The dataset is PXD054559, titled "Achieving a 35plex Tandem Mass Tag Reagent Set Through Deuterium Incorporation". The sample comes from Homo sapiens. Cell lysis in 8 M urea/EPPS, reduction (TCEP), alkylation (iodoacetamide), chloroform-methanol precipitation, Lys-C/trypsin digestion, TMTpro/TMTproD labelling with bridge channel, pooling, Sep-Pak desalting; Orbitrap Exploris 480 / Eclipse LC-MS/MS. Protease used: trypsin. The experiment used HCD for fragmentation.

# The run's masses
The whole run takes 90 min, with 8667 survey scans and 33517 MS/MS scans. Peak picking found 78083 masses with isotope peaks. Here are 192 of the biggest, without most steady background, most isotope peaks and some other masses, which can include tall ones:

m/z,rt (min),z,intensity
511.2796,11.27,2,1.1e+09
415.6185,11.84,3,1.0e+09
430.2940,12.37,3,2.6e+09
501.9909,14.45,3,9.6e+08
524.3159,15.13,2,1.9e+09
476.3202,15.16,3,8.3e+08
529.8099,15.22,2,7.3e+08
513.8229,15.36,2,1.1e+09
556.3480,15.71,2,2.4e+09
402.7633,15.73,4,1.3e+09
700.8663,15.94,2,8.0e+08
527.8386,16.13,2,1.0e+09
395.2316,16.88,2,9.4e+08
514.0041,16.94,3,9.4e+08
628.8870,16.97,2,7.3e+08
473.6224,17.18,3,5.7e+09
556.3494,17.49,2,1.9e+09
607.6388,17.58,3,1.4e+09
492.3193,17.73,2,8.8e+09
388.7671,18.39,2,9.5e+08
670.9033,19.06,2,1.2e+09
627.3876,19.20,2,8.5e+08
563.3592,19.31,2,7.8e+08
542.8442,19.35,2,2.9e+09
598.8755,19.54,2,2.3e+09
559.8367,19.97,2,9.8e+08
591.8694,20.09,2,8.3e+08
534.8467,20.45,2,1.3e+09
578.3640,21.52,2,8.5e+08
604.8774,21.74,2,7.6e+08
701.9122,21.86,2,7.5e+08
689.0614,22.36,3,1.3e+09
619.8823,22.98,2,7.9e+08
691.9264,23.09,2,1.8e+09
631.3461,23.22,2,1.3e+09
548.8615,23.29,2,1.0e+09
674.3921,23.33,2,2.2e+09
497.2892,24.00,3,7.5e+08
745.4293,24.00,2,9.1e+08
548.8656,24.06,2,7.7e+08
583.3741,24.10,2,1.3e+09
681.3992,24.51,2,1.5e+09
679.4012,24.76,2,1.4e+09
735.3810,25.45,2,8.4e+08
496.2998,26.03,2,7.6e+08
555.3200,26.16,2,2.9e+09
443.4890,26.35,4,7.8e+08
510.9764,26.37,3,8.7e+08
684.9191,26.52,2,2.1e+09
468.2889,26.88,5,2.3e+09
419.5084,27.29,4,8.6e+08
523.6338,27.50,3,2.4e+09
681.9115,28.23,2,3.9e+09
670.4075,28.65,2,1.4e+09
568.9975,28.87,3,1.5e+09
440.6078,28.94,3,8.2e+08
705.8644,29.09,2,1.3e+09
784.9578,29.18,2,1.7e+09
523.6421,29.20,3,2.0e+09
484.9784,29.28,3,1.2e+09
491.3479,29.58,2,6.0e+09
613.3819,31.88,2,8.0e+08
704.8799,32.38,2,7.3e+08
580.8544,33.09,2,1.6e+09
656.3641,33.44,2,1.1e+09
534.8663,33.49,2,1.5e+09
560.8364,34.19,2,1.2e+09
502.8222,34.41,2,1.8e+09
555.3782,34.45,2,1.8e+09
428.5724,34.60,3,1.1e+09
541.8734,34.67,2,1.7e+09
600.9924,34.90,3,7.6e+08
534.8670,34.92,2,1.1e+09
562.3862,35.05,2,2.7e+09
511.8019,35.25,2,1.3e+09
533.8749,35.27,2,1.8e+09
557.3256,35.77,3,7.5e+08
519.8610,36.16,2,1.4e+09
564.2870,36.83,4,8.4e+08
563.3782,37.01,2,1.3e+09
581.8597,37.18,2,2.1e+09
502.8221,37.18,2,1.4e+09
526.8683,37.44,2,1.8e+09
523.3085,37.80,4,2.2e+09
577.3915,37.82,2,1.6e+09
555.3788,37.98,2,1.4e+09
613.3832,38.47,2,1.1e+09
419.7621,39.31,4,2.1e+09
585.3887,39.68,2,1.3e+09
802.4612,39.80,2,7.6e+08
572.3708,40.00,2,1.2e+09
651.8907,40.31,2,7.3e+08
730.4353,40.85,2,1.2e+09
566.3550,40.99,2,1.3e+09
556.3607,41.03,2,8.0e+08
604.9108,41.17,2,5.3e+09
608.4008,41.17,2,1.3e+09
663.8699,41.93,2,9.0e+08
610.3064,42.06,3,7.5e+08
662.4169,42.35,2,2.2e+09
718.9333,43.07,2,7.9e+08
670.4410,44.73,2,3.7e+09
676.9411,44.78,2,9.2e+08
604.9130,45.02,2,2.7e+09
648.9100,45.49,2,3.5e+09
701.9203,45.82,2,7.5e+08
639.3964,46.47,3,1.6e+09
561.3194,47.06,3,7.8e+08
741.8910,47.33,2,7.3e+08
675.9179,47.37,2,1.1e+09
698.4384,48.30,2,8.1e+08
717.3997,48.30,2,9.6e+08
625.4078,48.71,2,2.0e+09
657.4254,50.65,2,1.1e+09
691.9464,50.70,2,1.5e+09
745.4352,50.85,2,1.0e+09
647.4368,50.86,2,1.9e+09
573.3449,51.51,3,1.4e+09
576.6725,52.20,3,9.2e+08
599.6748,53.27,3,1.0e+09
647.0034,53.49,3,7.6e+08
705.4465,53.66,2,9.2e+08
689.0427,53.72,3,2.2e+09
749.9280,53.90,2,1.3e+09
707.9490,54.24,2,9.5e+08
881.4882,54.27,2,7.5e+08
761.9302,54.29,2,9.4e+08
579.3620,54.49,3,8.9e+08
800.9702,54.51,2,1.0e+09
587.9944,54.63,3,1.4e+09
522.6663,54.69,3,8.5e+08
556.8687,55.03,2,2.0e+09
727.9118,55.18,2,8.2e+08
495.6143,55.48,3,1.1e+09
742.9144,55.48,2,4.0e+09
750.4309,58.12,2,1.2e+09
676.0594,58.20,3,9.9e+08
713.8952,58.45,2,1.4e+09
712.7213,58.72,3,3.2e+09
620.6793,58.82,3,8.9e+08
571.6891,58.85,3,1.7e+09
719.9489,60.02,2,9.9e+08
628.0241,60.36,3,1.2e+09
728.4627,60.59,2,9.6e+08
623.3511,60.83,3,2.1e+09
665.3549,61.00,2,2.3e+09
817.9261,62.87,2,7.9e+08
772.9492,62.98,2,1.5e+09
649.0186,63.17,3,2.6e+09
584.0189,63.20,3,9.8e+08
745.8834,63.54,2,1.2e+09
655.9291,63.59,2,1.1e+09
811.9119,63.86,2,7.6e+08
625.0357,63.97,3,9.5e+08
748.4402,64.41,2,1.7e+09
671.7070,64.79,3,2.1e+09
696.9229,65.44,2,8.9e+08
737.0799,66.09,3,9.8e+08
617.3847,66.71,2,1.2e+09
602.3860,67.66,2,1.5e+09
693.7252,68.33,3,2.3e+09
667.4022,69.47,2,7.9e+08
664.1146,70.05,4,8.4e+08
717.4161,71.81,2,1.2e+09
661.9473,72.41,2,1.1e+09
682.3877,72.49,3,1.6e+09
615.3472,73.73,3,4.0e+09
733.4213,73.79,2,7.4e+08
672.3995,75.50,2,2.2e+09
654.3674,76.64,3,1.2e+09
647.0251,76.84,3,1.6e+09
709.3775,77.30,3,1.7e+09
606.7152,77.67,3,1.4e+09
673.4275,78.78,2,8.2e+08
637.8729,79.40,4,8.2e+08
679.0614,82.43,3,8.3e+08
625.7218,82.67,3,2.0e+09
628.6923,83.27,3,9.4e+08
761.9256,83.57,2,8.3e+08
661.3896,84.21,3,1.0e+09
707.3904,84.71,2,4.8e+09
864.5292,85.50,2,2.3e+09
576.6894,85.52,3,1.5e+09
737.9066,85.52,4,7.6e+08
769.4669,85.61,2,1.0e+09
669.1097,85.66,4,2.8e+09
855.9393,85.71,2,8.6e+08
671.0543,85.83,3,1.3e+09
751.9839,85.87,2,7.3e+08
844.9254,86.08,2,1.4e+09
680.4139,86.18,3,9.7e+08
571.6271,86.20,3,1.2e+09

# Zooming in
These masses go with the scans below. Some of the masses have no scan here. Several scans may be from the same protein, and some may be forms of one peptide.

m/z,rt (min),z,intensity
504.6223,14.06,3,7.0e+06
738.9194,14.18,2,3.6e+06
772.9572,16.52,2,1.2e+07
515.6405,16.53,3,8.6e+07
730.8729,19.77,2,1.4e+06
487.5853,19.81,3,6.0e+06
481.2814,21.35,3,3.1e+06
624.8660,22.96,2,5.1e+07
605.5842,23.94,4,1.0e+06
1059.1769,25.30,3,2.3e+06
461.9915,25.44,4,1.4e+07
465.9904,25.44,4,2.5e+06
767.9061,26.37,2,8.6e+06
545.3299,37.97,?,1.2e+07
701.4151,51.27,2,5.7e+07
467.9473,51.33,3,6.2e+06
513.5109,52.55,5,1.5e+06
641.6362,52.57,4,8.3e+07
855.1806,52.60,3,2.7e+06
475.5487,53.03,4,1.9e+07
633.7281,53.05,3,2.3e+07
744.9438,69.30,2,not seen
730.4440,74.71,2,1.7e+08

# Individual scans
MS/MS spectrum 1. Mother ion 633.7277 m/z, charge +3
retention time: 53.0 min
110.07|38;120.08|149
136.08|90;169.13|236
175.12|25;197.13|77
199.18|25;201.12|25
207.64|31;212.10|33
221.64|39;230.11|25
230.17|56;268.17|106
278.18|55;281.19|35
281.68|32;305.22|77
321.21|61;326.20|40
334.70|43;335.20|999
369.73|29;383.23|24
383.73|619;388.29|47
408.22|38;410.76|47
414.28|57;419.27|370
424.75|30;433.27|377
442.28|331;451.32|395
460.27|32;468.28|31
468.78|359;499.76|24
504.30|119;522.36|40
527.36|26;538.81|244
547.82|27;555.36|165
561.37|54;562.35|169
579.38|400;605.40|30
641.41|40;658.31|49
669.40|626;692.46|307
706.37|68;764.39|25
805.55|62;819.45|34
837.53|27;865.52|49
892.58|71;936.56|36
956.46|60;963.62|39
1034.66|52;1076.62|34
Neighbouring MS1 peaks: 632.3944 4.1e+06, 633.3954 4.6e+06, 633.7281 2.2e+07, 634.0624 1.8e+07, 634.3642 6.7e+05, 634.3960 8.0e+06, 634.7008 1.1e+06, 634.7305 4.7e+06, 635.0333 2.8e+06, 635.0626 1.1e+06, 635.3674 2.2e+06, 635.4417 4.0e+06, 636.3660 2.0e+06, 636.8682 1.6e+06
Interpreted peaks: 451.32 = y1; 579.38 = y2; 692.46 = y3; 805.55 = y4; 892.58 = y5; 963.62 = y6; 1034.66 = y7; 442.28 = b1; 221.64 = b1(2+); 555.36 = b2; 278.18 = b2(2+); 669.40 = b3; 335.20 = b3(2+); 383.73 = b4(2+); 865.52 = b5; 433.27 = b5(2+); 936.56 = b6; 468.78 = b6(2+); 504.30 = b7(2+); 547.82 = b8(2+); 561.37 = y2-H2O; 562.35 = y2-NH3; 281.68 = y2-NH3(2+); 326.20 = b3-H2O(2+); 424.75 = b5-NH3(2+); 460.27 = b6-NH3(2+); 1076.62 = b8-H2O; 538.81 = b8-H2O(2+); 414.28 = a1; 527.36 = a2; 641.41 = a3; 837.53 = a5; 169.13 = internal-PV-CO; 197.13 = internal-PV; 201.12 = internal-SL; 212.10 = internal-NP; 230.11 = internal-AAS; 268.17 = internal-PVA; 110.07 = H immonium; 305.22 = cleaved tag
Call: [TMTpro]-HINPVAASLIQK[TMTpro]
ID confidence: 0.99

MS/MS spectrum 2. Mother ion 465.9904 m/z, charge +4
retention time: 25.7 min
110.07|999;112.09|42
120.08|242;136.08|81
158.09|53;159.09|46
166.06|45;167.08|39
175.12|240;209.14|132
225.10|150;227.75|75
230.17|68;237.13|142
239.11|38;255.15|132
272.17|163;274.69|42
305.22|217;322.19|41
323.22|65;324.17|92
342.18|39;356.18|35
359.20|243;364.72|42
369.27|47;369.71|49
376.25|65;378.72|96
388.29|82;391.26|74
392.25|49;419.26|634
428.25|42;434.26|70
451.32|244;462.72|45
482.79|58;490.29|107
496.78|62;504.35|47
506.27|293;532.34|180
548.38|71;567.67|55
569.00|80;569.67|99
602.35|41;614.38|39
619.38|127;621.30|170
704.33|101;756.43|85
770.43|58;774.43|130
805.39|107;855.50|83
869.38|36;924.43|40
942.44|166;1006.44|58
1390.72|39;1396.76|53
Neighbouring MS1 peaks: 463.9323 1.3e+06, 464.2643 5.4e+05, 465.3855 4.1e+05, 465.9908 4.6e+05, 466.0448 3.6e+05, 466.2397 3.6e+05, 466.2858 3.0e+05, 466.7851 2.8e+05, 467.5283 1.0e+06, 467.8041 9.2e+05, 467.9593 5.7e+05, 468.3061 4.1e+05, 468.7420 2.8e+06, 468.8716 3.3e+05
Interpreted peaks: 175.12 = y1; 272.17 = y2; 359.20 = y3; 506.27 = y4; 621.30 = y5; 869.38 = y7; 1006.44 = y8; 419.26 = b1; 532.34 = b2; 619.38 = b3; 756.43 = b4; 378.72 = b4(2+); 855.50 = b5; 428.25 = b5(2+); 496.78 = b6(2+); 158.09 = y1-NH3; 255.15 = y2-NH3; 342.18 = y3-NH3; 704.33 = y6-CH4SO; 805.39 = y7-CH4SO; 942.44 = y8-CH4SO; 602.35 = b3-NH3; 369.71 = b4-H2O(2+); 391.26 = a1; 504.35 = a2; 209.14 = internal-HV-CO; 225.10 = internal-SH; 237.13 = internal-HV; 239.11 = internal-HT; 324.17 = internal-SHV; 110.07 = H immonium; 112.09 = R-NH3 immonium; 120.08 = F immonium; 305.22 = cleaved tag
Call: [TMTpro]-NISHVHTM[Oxidation]DFSPR
ID confidence: 0.99

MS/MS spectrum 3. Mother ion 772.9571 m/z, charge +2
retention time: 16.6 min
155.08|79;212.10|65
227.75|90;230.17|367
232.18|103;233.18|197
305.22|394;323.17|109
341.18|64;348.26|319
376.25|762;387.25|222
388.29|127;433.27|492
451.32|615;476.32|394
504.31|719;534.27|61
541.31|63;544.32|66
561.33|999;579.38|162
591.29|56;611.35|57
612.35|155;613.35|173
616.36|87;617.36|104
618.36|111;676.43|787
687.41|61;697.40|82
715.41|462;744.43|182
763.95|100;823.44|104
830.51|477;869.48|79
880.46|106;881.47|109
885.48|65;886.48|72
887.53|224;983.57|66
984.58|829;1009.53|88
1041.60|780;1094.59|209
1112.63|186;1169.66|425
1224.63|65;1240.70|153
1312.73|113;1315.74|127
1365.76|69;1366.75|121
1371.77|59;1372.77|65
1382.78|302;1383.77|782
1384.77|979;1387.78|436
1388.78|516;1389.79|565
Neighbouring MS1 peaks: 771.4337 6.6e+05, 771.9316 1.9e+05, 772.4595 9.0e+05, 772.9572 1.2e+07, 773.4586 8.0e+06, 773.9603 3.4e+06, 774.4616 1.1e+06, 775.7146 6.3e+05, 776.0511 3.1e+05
Interpreted peaks: 451.32 = y1; 579.38 = y2; 676.43 = y3; 830.51 = y5; 887.53 = y6; 984.58 = y7; 1041.60 = y8; 1169.66 = y10; 376.25 = b1; 433.27 = b2; 504.31 = b3; 561.33 = b4; 715.41 = b6; 869.48 = b8; 1094.59 = b10; 697.40 = b6-H2O; 348.26 = a1; 476.32 = a3; 687.41 = a6; 763.95 = p-H2O(2+); 155.08 = internal-GP; 212.10 = internal-GPG; 323.17 = internal-PPQ; 534.27 = internal-PGGPPQ; 305.22 = cleaved tag
Call: [TMTpro]-AGAGPGGPPQK[TMTpro]
ID confidence: 0.99

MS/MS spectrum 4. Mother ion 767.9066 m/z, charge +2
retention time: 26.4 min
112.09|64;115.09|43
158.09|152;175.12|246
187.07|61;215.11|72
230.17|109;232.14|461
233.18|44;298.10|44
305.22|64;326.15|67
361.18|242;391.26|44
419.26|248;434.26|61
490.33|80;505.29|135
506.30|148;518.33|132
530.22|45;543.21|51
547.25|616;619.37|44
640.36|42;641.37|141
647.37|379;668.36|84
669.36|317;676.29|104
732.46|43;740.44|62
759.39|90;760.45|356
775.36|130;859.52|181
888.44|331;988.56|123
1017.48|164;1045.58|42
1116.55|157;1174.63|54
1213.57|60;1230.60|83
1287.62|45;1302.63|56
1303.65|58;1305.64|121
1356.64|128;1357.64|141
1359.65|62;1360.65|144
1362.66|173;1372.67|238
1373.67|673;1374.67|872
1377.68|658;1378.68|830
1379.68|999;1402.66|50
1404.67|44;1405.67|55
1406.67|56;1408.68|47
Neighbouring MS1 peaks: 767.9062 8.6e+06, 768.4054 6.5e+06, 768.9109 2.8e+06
Interpreted peaks: 175.12 = y1; 232.14 = y2; 361.18 = y3; 547.25 = y5; 676.29 = y6; 775.36 = y7; 888.44 = y8; 1017.48 = y9; 1116.55 = y10; 419.26 = b1; 518.33 = b2; 647.37 = b3; 760.45 = b4; 859.52 = b5; 988.56 = b6; 1045.58 = b7; 1174.63 = b8; 158.09 = y1-NH3; 215.11 = y2-NH3; 530.22 = y5-NH3; 391.26 = a1; 490.33 = a2; 619.37 = a3; 732.46 = a4; 759.39 = p-NH3(2+); 112.09 = R-NH3 immonium; 305.22 = cleaved tag
Call: [TMTpro]-NVELVEGEEGR
ID confidence: 0.99

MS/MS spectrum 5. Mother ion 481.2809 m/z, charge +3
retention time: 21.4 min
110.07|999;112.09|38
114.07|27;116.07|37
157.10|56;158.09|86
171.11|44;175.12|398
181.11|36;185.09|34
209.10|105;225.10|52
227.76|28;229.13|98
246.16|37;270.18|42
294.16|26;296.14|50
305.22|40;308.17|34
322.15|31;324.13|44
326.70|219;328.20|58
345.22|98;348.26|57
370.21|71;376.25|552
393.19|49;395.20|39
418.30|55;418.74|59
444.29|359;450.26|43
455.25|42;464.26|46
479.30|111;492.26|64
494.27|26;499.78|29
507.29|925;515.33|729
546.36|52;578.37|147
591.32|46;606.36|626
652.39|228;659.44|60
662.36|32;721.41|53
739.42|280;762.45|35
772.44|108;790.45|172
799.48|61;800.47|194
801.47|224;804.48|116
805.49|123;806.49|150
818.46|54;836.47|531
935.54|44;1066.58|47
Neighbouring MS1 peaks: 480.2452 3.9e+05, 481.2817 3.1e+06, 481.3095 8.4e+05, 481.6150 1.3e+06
Interpreted peaks: 175.12 = y1; 246.16 = y2; 345.22 = y3; 444.29 = y4; 515.33 = y5; 652.39 = y6; 326.70 = y6(2+); 739.42 = y7; 370.21 = y7(2+); 836.47 = y8; 418.74 = y8(2+); 935.54 = y9; 1066.58 = y10; 376.25 = b1; 507.29 = b2; 606.36 = b3; 790.45 = b5; 464.26 = b6(2+); 499.78 = b7(2+); 158.09 = y1-NH3; 229.13 = y2-NH3; 328.20 = y3-NH3; 721.41 = y7-H2O; 818.46 = y8-H2O; 772.44 = b5-H2O; 455.25 = b6-H2O(2+); 348.26 = a1; 479.30 = a2; 578.37 = a3; 762.45 = a5; 157.10 = internal-PS-CO; 171.11 = internal-AV; 181.11 = internal-HA-CO; 185.09 = internal-PS; 209.10 = internal-HA; 225.10 = internal-SH; 270.18 = internal-AVV; 296.14 = internal-SHA; 308.17 = internal-HAV; 322.15 = internal-PSH; 393.19 = internal-PSHA; 395.20 = internal-SHAV; 492.26 = internal-PSHAV; 591.32 = internal-PSHAVV; 110.07 = H immonium; 112.09 = R-NH3 immonium; 305.22 = cleaved tag
Call: [TMTpro]-AMVPSHAVVAR
ID confidence: 0.99

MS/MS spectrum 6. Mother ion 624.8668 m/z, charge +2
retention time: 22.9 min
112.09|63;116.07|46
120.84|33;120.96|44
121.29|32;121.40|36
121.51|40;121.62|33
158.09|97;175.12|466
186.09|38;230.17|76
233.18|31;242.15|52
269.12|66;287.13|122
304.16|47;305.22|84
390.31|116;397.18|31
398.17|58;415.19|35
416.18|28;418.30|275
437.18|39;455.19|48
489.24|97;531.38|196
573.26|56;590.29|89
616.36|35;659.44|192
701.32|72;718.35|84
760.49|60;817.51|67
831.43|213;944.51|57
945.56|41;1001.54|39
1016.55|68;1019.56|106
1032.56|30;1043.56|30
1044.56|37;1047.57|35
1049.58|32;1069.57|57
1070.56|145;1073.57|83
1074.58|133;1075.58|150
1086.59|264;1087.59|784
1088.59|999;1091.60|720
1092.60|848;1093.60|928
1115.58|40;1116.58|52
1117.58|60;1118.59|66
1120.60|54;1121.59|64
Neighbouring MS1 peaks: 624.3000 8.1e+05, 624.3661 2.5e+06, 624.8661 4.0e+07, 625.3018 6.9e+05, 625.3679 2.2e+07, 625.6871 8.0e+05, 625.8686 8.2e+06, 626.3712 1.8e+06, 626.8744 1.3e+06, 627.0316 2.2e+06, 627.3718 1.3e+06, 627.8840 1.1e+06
Interpreted peaks: 175.12 = y1; 304.16 = y2; 489.24 = y4; 590.29 = y5; 718.35 = y6; 831.43 = y7; 418.30 = b1; 531.38 = b2; 659.44 = b3; 760.49 = b4; 817.51 = b5; 158.09 = y1-NH3; 287.13 = y2-NH3; 415.19 = y3-NH3; 573.26 = y5-NH3; 701.32 = y6-NH3; 390.31 = a1; 616.36 = p-NH3(2+); 416.18 = internal-TGQE; 112.09 = R-NH3 immonium; 305.22 = cleaved tag
Call: [TMTpro]-LLQTGQER
ID confidence: 0.99

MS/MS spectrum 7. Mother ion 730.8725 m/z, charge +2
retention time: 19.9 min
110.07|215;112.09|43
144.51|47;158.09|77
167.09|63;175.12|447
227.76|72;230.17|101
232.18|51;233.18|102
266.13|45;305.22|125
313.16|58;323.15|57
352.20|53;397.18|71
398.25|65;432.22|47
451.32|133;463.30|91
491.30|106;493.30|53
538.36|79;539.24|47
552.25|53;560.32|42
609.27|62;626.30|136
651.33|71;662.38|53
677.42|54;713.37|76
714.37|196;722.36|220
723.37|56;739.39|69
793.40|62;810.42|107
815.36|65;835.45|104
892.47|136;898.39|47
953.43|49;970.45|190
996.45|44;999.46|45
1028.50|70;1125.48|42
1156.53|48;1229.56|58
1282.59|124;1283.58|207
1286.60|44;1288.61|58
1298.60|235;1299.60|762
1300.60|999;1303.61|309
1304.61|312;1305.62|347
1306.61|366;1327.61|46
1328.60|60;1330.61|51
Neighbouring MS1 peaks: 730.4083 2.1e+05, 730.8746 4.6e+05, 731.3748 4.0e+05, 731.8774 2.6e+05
Interpreted peaks: 175.12 = y1; 432.22 = y3; 626.30 = y5; 739.39 = y6; 810.42 = y7; 970.45 = y8; 491.30 = b1; 651.33 = b2; 722.36 = b3; 835.45 = b4; 892.47 = b5; 158.09 = y1-NH3; 552.25 = y4-NH3; 609.27 = y5-NH3; 793.40 = y7-NH3; 953.43 = y8-NH3; 463.30 = a1; 323.15 = internal-GHQ; 110.07 = H immonium; 112.09 = R-NH3 immonium; 305.22 = cleaved tag
Call: [TMTpro]-WC[Carbamidomethyl]AIGHQER
ID confidence: 0.99

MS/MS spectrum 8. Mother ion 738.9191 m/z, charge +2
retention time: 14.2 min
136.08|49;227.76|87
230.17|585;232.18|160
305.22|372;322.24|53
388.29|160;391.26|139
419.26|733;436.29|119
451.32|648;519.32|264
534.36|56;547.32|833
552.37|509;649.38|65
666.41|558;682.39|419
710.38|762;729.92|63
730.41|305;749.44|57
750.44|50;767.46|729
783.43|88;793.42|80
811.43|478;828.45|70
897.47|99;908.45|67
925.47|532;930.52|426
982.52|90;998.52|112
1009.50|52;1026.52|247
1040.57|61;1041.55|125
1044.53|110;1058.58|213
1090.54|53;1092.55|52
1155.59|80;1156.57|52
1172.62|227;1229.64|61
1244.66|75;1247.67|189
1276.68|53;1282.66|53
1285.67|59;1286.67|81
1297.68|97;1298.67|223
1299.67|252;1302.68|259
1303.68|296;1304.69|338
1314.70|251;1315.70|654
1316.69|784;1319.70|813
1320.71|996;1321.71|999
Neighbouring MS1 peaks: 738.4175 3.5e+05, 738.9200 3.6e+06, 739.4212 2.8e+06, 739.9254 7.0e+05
Interpreted peaks: 451.32 = y1; 552.37 = y2; 666.41 = y3; 767.46 = y4; 930.52 = y5; 1058.58 = y6; 419.26 = b1; 547.32 = b2; 710.38 = b3; 811.43 = b4; 925.47 = b5; 1026.52 = b6; 534.36 = y2-H2O; 649.38 = y3-NH3; 749.44 = y4-H2O; 750.44 = y4-NH3; 1040.57 = y6-H2O; 1041.55 = y6-NH3; 793.42 = b4-H2O; 908.45 = b5-NH3; 1009.50 = b6-NH3; 391.26 = a1; 519.32 = a2; 682.39 = a3; 783.43 = a4; 897.47 = a5; 998.52 = a6; 729.92 = p-H2O(2+); 730.41 = p-NH3(2+); 136.08 = Y immonium; 305.22 = cleaved tag
Call: [TMTpro]-NQYTNTK[TMTpro]
ID confidence: 0.99

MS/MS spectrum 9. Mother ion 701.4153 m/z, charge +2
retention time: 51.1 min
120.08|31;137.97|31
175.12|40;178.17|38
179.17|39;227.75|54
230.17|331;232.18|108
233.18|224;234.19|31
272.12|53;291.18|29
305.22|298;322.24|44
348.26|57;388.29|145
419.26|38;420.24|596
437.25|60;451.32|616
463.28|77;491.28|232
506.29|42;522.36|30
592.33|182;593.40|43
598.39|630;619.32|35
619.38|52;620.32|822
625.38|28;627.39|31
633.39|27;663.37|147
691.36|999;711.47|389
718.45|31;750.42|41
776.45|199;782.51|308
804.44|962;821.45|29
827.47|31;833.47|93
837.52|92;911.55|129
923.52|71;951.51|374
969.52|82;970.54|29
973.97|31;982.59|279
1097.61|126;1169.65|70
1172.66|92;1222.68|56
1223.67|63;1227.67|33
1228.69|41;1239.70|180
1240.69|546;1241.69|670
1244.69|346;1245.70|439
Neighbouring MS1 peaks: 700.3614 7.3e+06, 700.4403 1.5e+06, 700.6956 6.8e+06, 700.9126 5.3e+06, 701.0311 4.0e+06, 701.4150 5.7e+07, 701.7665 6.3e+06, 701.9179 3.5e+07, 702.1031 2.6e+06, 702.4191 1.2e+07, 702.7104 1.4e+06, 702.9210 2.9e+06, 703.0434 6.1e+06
Interpreted peaks: 451.32 = y1; 598.39 = y2; 711.47 = y3; 782.51 = y4; 911.55 = y5; 982.59 = y6; 420.24 = b1; 491.28 = b2; 620.32 = b3; 691.36 = b4; 804.44 = b5; 951.51 = b6; 463.28 = a2; 592.33 = a3; 663.37 = a4; 776.45 = a5; 923.52 = a6; 272.12 = internal-AEA; 120.08 = F immonium; 305.22 = cleaved tag
Call: [TMTpro]-DAEALFK[TMTpro]
ID confidence: 0.99

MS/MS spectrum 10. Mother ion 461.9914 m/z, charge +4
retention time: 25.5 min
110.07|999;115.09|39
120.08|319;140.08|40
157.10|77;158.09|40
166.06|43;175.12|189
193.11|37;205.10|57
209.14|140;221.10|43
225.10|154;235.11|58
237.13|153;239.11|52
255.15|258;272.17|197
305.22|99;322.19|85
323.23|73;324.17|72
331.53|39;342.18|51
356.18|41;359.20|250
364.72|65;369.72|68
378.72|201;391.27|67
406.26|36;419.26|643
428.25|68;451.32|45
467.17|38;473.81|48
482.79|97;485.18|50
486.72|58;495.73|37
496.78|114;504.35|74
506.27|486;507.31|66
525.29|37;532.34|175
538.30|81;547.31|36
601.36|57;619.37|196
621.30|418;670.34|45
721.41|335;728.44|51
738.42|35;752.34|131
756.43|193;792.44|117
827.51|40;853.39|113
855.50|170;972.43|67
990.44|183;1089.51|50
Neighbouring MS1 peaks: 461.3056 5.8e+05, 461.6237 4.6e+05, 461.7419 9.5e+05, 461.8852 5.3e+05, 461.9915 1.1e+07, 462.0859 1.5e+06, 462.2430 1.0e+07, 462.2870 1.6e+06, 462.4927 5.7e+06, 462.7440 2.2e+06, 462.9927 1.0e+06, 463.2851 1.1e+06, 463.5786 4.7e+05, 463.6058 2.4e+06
Relative to scan 2, this peptide measures about 16.00 Da lighter. The peaks in common include that scan's b5, b5(2+), b6(2+), y1, y2, y3, y4 and y5. Shifted by that mass: that scan's y7 to 853.39, y8 to 990.44.
Interpreted peaks: 175.12 = y1; 272.17 = y2; 359.20 = y3; 506.27 = y4; 621.30 = y5; 752.34 = y6; 853.39 = y7; 990.44 = y8; 495.73 = y8(2+); 1089.51 = y9; 419.26 = b1; 532.34 = b2; 619.37 = b3; 756.43 = b4; 378.72 = b4(2+); 855.50 = b5; 428.25 = b5(2+); 496.78 = b6(2+); 331.53 = b6(3+); 547.31 = b7(2+); 670.34 = b9(2+); 158.09 = y1-NH3; 255.15 = y2-NH3; 342.18 = y3-NH3; 972.43 = y8-H2O; 486.72 = y8-H2O(2+); 601.36 = b3-H2O; 738.42 = b4-H2O; 369.72 = b4-H2O(2+); 538.30 = b7-H2O(2+); 504.35 = a2; 728.44 = a4; 827.51 = a5; 209.14 = internal-HV-CO; 221.10 = internal-HT-H2O; 225.10 = internal-SH; 235.11 = internal-FS; 237.13 = internal-HV; 239.11 = internal-HT; 324.17 = internal-SHV; 485.18 = internal-HTMD; 110.07 = H immonium; 120.08 = F immonium; 305.22 = cleaved tag
Call: [TMTpro]-NISHVHTMDFSPR
ID confidence: 0.99

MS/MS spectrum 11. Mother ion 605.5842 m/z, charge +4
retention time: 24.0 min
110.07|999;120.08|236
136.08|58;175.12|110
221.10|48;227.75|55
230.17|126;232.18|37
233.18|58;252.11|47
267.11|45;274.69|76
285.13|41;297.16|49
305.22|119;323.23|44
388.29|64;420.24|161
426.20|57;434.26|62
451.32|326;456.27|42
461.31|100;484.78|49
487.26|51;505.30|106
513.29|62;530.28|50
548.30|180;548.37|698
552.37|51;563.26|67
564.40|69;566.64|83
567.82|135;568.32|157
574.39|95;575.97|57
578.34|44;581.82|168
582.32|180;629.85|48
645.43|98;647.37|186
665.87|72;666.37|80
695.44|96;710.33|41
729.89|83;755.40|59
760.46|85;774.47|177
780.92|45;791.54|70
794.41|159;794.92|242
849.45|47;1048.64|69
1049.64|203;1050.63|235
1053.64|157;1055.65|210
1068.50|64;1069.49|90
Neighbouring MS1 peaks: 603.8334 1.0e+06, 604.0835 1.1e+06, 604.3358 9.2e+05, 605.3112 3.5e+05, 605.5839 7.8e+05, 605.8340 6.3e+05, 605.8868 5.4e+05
Interpreted peaks: 451.32 = y1; 548.37 = y2; 274.69 = y2(2+); 695.44 = y3; 461.31 = b2; 574.39 = b3; 645.43 = b4; 774.47 = b5; 456.27 = b6(2+); 484.78 = b7(2+); 513.29 = b8(2+); 581.82 = b9(2+); 665.87 = b11(2+); 729.89 = b12(2+); 794.41 = b13(2+); 252.11 = internal-HGG; 267.11 = internal-EH; 285.13 = internal-HF; 297.16 = internal-PAQ; 426.20 = internal-PAQE; 563.26 = internal-PAQEH; 710.33 = internal-PAQEHF; 110.07 = H immonium; 120.08 = F immonium; 305.22 = cleaved tag; 582.32 = b9(2+)+i; 666.37 = b11(2+)+i; 794.92 = b13(2+)+i
Call: [TMTpro]-GVLAEHGGHPAQEHFPK[TMTpro]
ID confidence: 0.99

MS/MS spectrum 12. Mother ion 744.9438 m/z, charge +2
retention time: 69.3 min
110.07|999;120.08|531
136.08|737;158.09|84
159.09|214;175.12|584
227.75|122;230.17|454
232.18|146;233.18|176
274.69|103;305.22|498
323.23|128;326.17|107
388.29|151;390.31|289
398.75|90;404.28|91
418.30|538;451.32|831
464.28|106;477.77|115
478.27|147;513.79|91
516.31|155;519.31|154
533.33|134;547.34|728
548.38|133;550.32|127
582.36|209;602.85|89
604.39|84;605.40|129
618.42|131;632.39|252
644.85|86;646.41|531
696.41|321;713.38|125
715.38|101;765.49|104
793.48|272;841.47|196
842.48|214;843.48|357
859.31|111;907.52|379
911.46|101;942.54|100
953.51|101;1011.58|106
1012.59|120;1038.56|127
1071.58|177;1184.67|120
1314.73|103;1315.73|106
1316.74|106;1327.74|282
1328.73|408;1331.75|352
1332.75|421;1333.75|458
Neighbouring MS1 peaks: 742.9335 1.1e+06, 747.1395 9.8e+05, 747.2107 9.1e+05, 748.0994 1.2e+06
Interpreted peaks: 451.32 = y1; 582.36 = y2; 696.41 = y3; 843.48 = y4; 942.54 = y5; 1071.58 = y6; 418.30 = b1; 547.34 = b2; 646.41 = b3; 793.48 = b4; 907.52 = b5; 1038.56 = b6; 390.31 = a1; 618.42 = a3; 765.49 = a4; 120.08 = F immonium; 305.22 = cleaved tag
Call: [TMTpro]-LEVFNMK[TMTpro]
ID confidence: 0.99

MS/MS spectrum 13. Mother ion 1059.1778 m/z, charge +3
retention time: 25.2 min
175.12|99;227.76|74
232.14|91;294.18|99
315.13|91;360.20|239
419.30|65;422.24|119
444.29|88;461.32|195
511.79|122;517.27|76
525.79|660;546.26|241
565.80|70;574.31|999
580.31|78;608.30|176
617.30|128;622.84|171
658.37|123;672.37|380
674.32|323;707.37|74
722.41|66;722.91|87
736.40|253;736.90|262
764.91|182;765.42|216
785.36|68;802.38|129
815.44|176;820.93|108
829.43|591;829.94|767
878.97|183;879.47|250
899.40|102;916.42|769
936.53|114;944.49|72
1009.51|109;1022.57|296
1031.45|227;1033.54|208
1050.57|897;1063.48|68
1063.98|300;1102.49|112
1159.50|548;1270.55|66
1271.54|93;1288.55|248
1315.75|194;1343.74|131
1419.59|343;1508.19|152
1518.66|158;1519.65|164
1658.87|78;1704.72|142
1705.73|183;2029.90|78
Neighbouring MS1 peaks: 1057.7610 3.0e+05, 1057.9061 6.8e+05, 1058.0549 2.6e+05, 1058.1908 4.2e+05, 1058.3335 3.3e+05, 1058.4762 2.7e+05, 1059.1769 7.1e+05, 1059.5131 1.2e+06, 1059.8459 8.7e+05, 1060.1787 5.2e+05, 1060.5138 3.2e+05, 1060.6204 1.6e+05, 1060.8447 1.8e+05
Interpreted peaks: nothing assigned
Call: no reliable match

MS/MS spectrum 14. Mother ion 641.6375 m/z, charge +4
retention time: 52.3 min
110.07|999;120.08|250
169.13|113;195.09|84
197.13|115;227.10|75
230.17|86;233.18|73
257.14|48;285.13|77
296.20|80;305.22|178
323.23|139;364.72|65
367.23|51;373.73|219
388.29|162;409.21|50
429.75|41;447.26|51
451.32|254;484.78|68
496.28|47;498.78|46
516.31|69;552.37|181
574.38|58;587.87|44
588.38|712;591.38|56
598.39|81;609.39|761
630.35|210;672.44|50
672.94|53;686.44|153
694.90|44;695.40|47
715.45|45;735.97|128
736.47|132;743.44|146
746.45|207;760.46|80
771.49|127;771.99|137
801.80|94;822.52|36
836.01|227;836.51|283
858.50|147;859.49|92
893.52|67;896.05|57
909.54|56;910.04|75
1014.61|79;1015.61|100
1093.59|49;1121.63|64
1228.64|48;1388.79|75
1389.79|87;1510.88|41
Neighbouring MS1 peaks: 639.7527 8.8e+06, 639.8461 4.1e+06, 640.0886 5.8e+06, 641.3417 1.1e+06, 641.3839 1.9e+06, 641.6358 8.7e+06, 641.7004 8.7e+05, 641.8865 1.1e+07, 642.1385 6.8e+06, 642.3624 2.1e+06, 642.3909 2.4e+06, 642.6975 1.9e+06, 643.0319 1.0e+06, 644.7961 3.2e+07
Interpreted peaks: 451.32 = y1; 552.37 = y2; 609.39 = y3; 746.45 = y4; 373.73 = y4(2+); 893.52 = y5; 447.26 = y5(2+); 1093.59 = y7; 1388.79 = y10; 694.90 = y10(2+); 516.31 = b2; 630.35 = b3; 743.44 = b4; 588.38 = b5(2+); 686.44 = b7(2+); 735.97 = b8(2+); 771.49 = b9(2+); 836.01 = b10(2+); 909.54 = b11(2+); 591.38 = y3-H2O; 296.20 = y3-H2O(2+); 364.72 = y4-H2O(2+); 1015.61 = y13-H2O(2+); 715.45 = a4; 169.13 = internal-PV-CO; 195.09 = internal-HG; 197.13 = internal-PV; 257.14 = internal-FH-CO; 285.13 = internal-FH; 367.23 = internal-PVVA; 496.28 = internal-PVVAE; 110.07 = H immonium; 120.08 = F immonium; 305.22 = cleaved tag; 695.40 = y10(2+)+i; 736.47 = b8(2+)+i; 771.99 = b9(2+)+i; 836.51 = b10(2+)+i; 910.04 = b11(2+)+i; 1389.79 = y10+i
Call: [TMTpro]-PNNLK[TMTpro]PVVAEFHGTK[TMTpro]
ID confidence: 0.99

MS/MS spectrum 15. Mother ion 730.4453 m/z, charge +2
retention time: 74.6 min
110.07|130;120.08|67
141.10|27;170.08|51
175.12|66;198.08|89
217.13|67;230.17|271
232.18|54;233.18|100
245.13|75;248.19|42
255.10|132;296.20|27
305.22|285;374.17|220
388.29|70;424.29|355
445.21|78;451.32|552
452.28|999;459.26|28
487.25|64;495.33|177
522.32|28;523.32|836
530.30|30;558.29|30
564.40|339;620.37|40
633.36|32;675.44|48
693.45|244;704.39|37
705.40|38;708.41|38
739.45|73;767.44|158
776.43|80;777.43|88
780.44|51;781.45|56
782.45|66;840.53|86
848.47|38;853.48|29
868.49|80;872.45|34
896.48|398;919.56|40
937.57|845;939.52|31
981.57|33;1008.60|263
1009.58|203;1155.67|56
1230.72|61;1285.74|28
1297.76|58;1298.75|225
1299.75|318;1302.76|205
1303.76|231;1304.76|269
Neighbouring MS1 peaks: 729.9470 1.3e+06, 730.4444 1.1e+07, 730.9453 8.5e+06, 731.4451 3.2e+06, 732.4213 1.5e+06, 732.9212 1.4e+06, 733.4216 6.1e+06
Interpreted peaks: 451.32 = y1; 564.40 = y2; 693.45 = y3; 937.57 = y5; 1008.60 = y6; 452.28 = b1; 523.32 = b2; 620.37 = b3; 767.44 = b4; 896.48 = b5; 1009.58 = b6; 675.44 = y3-H2O; 919.56 = y5-H2O; 424.29 = a1; 495.33 = a2; 739.45 = a4; 868.49 = a5; 981.57 = a6; 217.13 = internal-PF-CO; 245.13 = internal-PF; 374.17 = internal-PFE; 445.21 = internal-APFE; 487.25 = internal-PFEI; 120.08 = F immonium; 305.22 = cleaved tag
Call: [TMTpro]-FAPFEIK[TMTpro]
ID confidence: 0.99

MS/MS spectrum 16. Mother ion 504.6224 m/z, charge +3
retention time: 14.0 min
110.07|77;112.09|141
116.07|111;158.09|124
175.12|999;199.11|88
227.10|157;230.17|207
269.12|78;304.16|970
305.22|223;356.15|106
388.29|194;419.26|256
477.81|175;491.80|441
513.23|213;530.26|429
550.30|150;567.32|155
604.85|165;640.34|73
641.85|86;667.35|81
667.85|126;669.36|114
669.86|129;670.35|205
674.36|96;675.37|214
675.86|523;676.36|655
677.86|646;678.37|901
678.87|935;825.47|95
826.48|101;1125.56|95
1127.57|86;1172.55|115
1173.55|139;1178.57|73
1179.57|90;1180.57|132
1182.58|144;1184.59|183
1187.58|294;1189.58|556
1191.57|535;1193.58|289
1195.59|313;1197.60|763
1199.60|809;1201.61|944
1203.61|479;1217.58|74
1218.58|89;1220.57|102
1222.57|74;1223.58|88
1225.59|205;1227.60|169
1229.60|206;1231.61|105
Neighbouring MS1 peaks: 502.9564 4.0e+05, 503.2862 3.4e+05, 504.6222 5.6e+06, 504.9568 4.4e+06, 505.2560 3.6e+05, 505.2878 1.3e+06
Interpreted peaks: 175.12 = y1; 304.16 = y2; 530.26 = y4; 419.26 = b1; 550.30 = b2; 491.80 = b3(2+); 604.85 = b5(2+); 158.09 = y1-NH3; 513.23 = y4-NH3; 356.15 = internal-PEE; 112.09 = R-NH3 immonium; 305.22 = cleaved tag
Call: [TMTpro]-NMK[TMTpro]PEER
ID confidence: 0.98

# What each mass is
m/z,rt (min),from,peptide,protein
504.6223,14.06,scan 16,[TMTpro]-NMK[TMTpro]PEER,RBM27
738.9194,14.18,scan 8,[TMTpro]-NQYTNTK[TMTpro],RBM27
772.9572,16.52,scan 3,[TMTpro]-AGAGPGGPPQK[TMTpro],UTP18
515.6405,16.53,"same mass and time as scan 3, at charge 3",[TMTpro]-AGAGPGGPPQK[TMTpro],UTP18
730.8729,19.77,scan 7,[TMTpro]-WC[Carbamidomethyl]AIGHQER,"TF of Bos taurus, a contaminant"
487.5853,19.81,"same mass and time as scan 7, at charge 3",[TMTpro]-WC[Carbamidomethyl]AIGHQER,"TF of Bos taurus, a contaminant"
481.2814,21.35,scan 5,[TMTpro]-AMVPSHAVVAR,"TF of Bos taurus, a contaminant"
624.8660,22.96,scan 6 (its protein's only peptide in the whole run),[TMTpro]-LLQTGQER,MRPL47 (rests on one peptide)
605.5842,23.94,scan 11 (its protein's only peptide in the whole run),[TMTpro]-GVLAEHGGHPAQEHFPK[TMTpro],IPO4 (rests on one peptide)
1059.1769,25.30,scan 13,unassigned,-
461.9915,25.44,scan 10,[TMTpro]-NISHVHTMDFSPR,UTP18
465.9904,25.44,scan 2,[TMTpro]-NISHVHTM[Oxidation]DFSPR,UTP18
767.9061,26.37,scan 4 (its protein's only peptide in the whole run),[TMTpro]-NVELVEGEEGR,HK2 (rests on one peptide)
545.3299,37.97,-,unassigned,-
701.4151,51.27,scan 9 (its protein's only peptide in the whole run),[TMTpro]-DAEALFK[TMTpro],CASP7 (rests on one peptide)
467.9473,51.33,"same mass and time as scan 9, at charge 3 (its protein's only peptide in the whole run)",[TMTpro]-DAEALFK[TMTpro],CASP7 (rests on one peptide)
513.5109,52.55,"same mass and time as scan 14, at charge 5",[TMTpro]-PNNLK[TMTpro]PVVAEFHGTK[TMTpro],"TF of Bos taurus, a contaminant"
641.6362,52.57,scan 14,[TMTpro]-PNNLK[TMTpro]PVVAEFHGTK[TMTpro],"TF of Bos taurus, a contaminant"
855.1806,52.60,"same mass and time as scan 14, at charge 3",[TMTpro]-PNNLK[TMTpro]PVVAEFHGTK[TMTpro],"TF of Bos taurus, a contaminant"
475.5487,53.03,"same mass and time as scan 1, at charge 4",[TMTpro]-HINPVAASLIQK[TMTpro],PLK1
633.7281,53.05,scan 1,[TMTpro]-HINPVAASLIQK[TMTpro],PLK1
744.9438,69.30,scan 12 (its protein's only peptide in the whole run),[TMTpro]-LEVFNMK[TMTpro],GORASP1 (rests on one peptide)
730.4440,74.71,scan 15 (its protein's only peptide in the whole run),[TMTpro]-FAPFEIK[TMTpro],CHAF1A (rests on one peptide)

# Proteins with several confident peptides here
- Scans 2, 3 and 10: 2 peptides of U3 small nucleolar RNA-associated protein 18 homolog (UTP18, Q9Y5J1). These scans cover residues 31-41 and 520-532 of its 556 residues.
- Scans 5, 7 and 14: 3 peptides of Serotransferrin (TF, Q29443, Bos taurus), a common contaminant. These scans cover residues 92-106, 267-277 and 366-374 of its 704 residues.
- Scans 8 and 16: 2 peptides of RNA-binding protein 27 (RBM27, Q9P2N5). These scans cover residues 595-601 and 853-859 of its 1060 residues.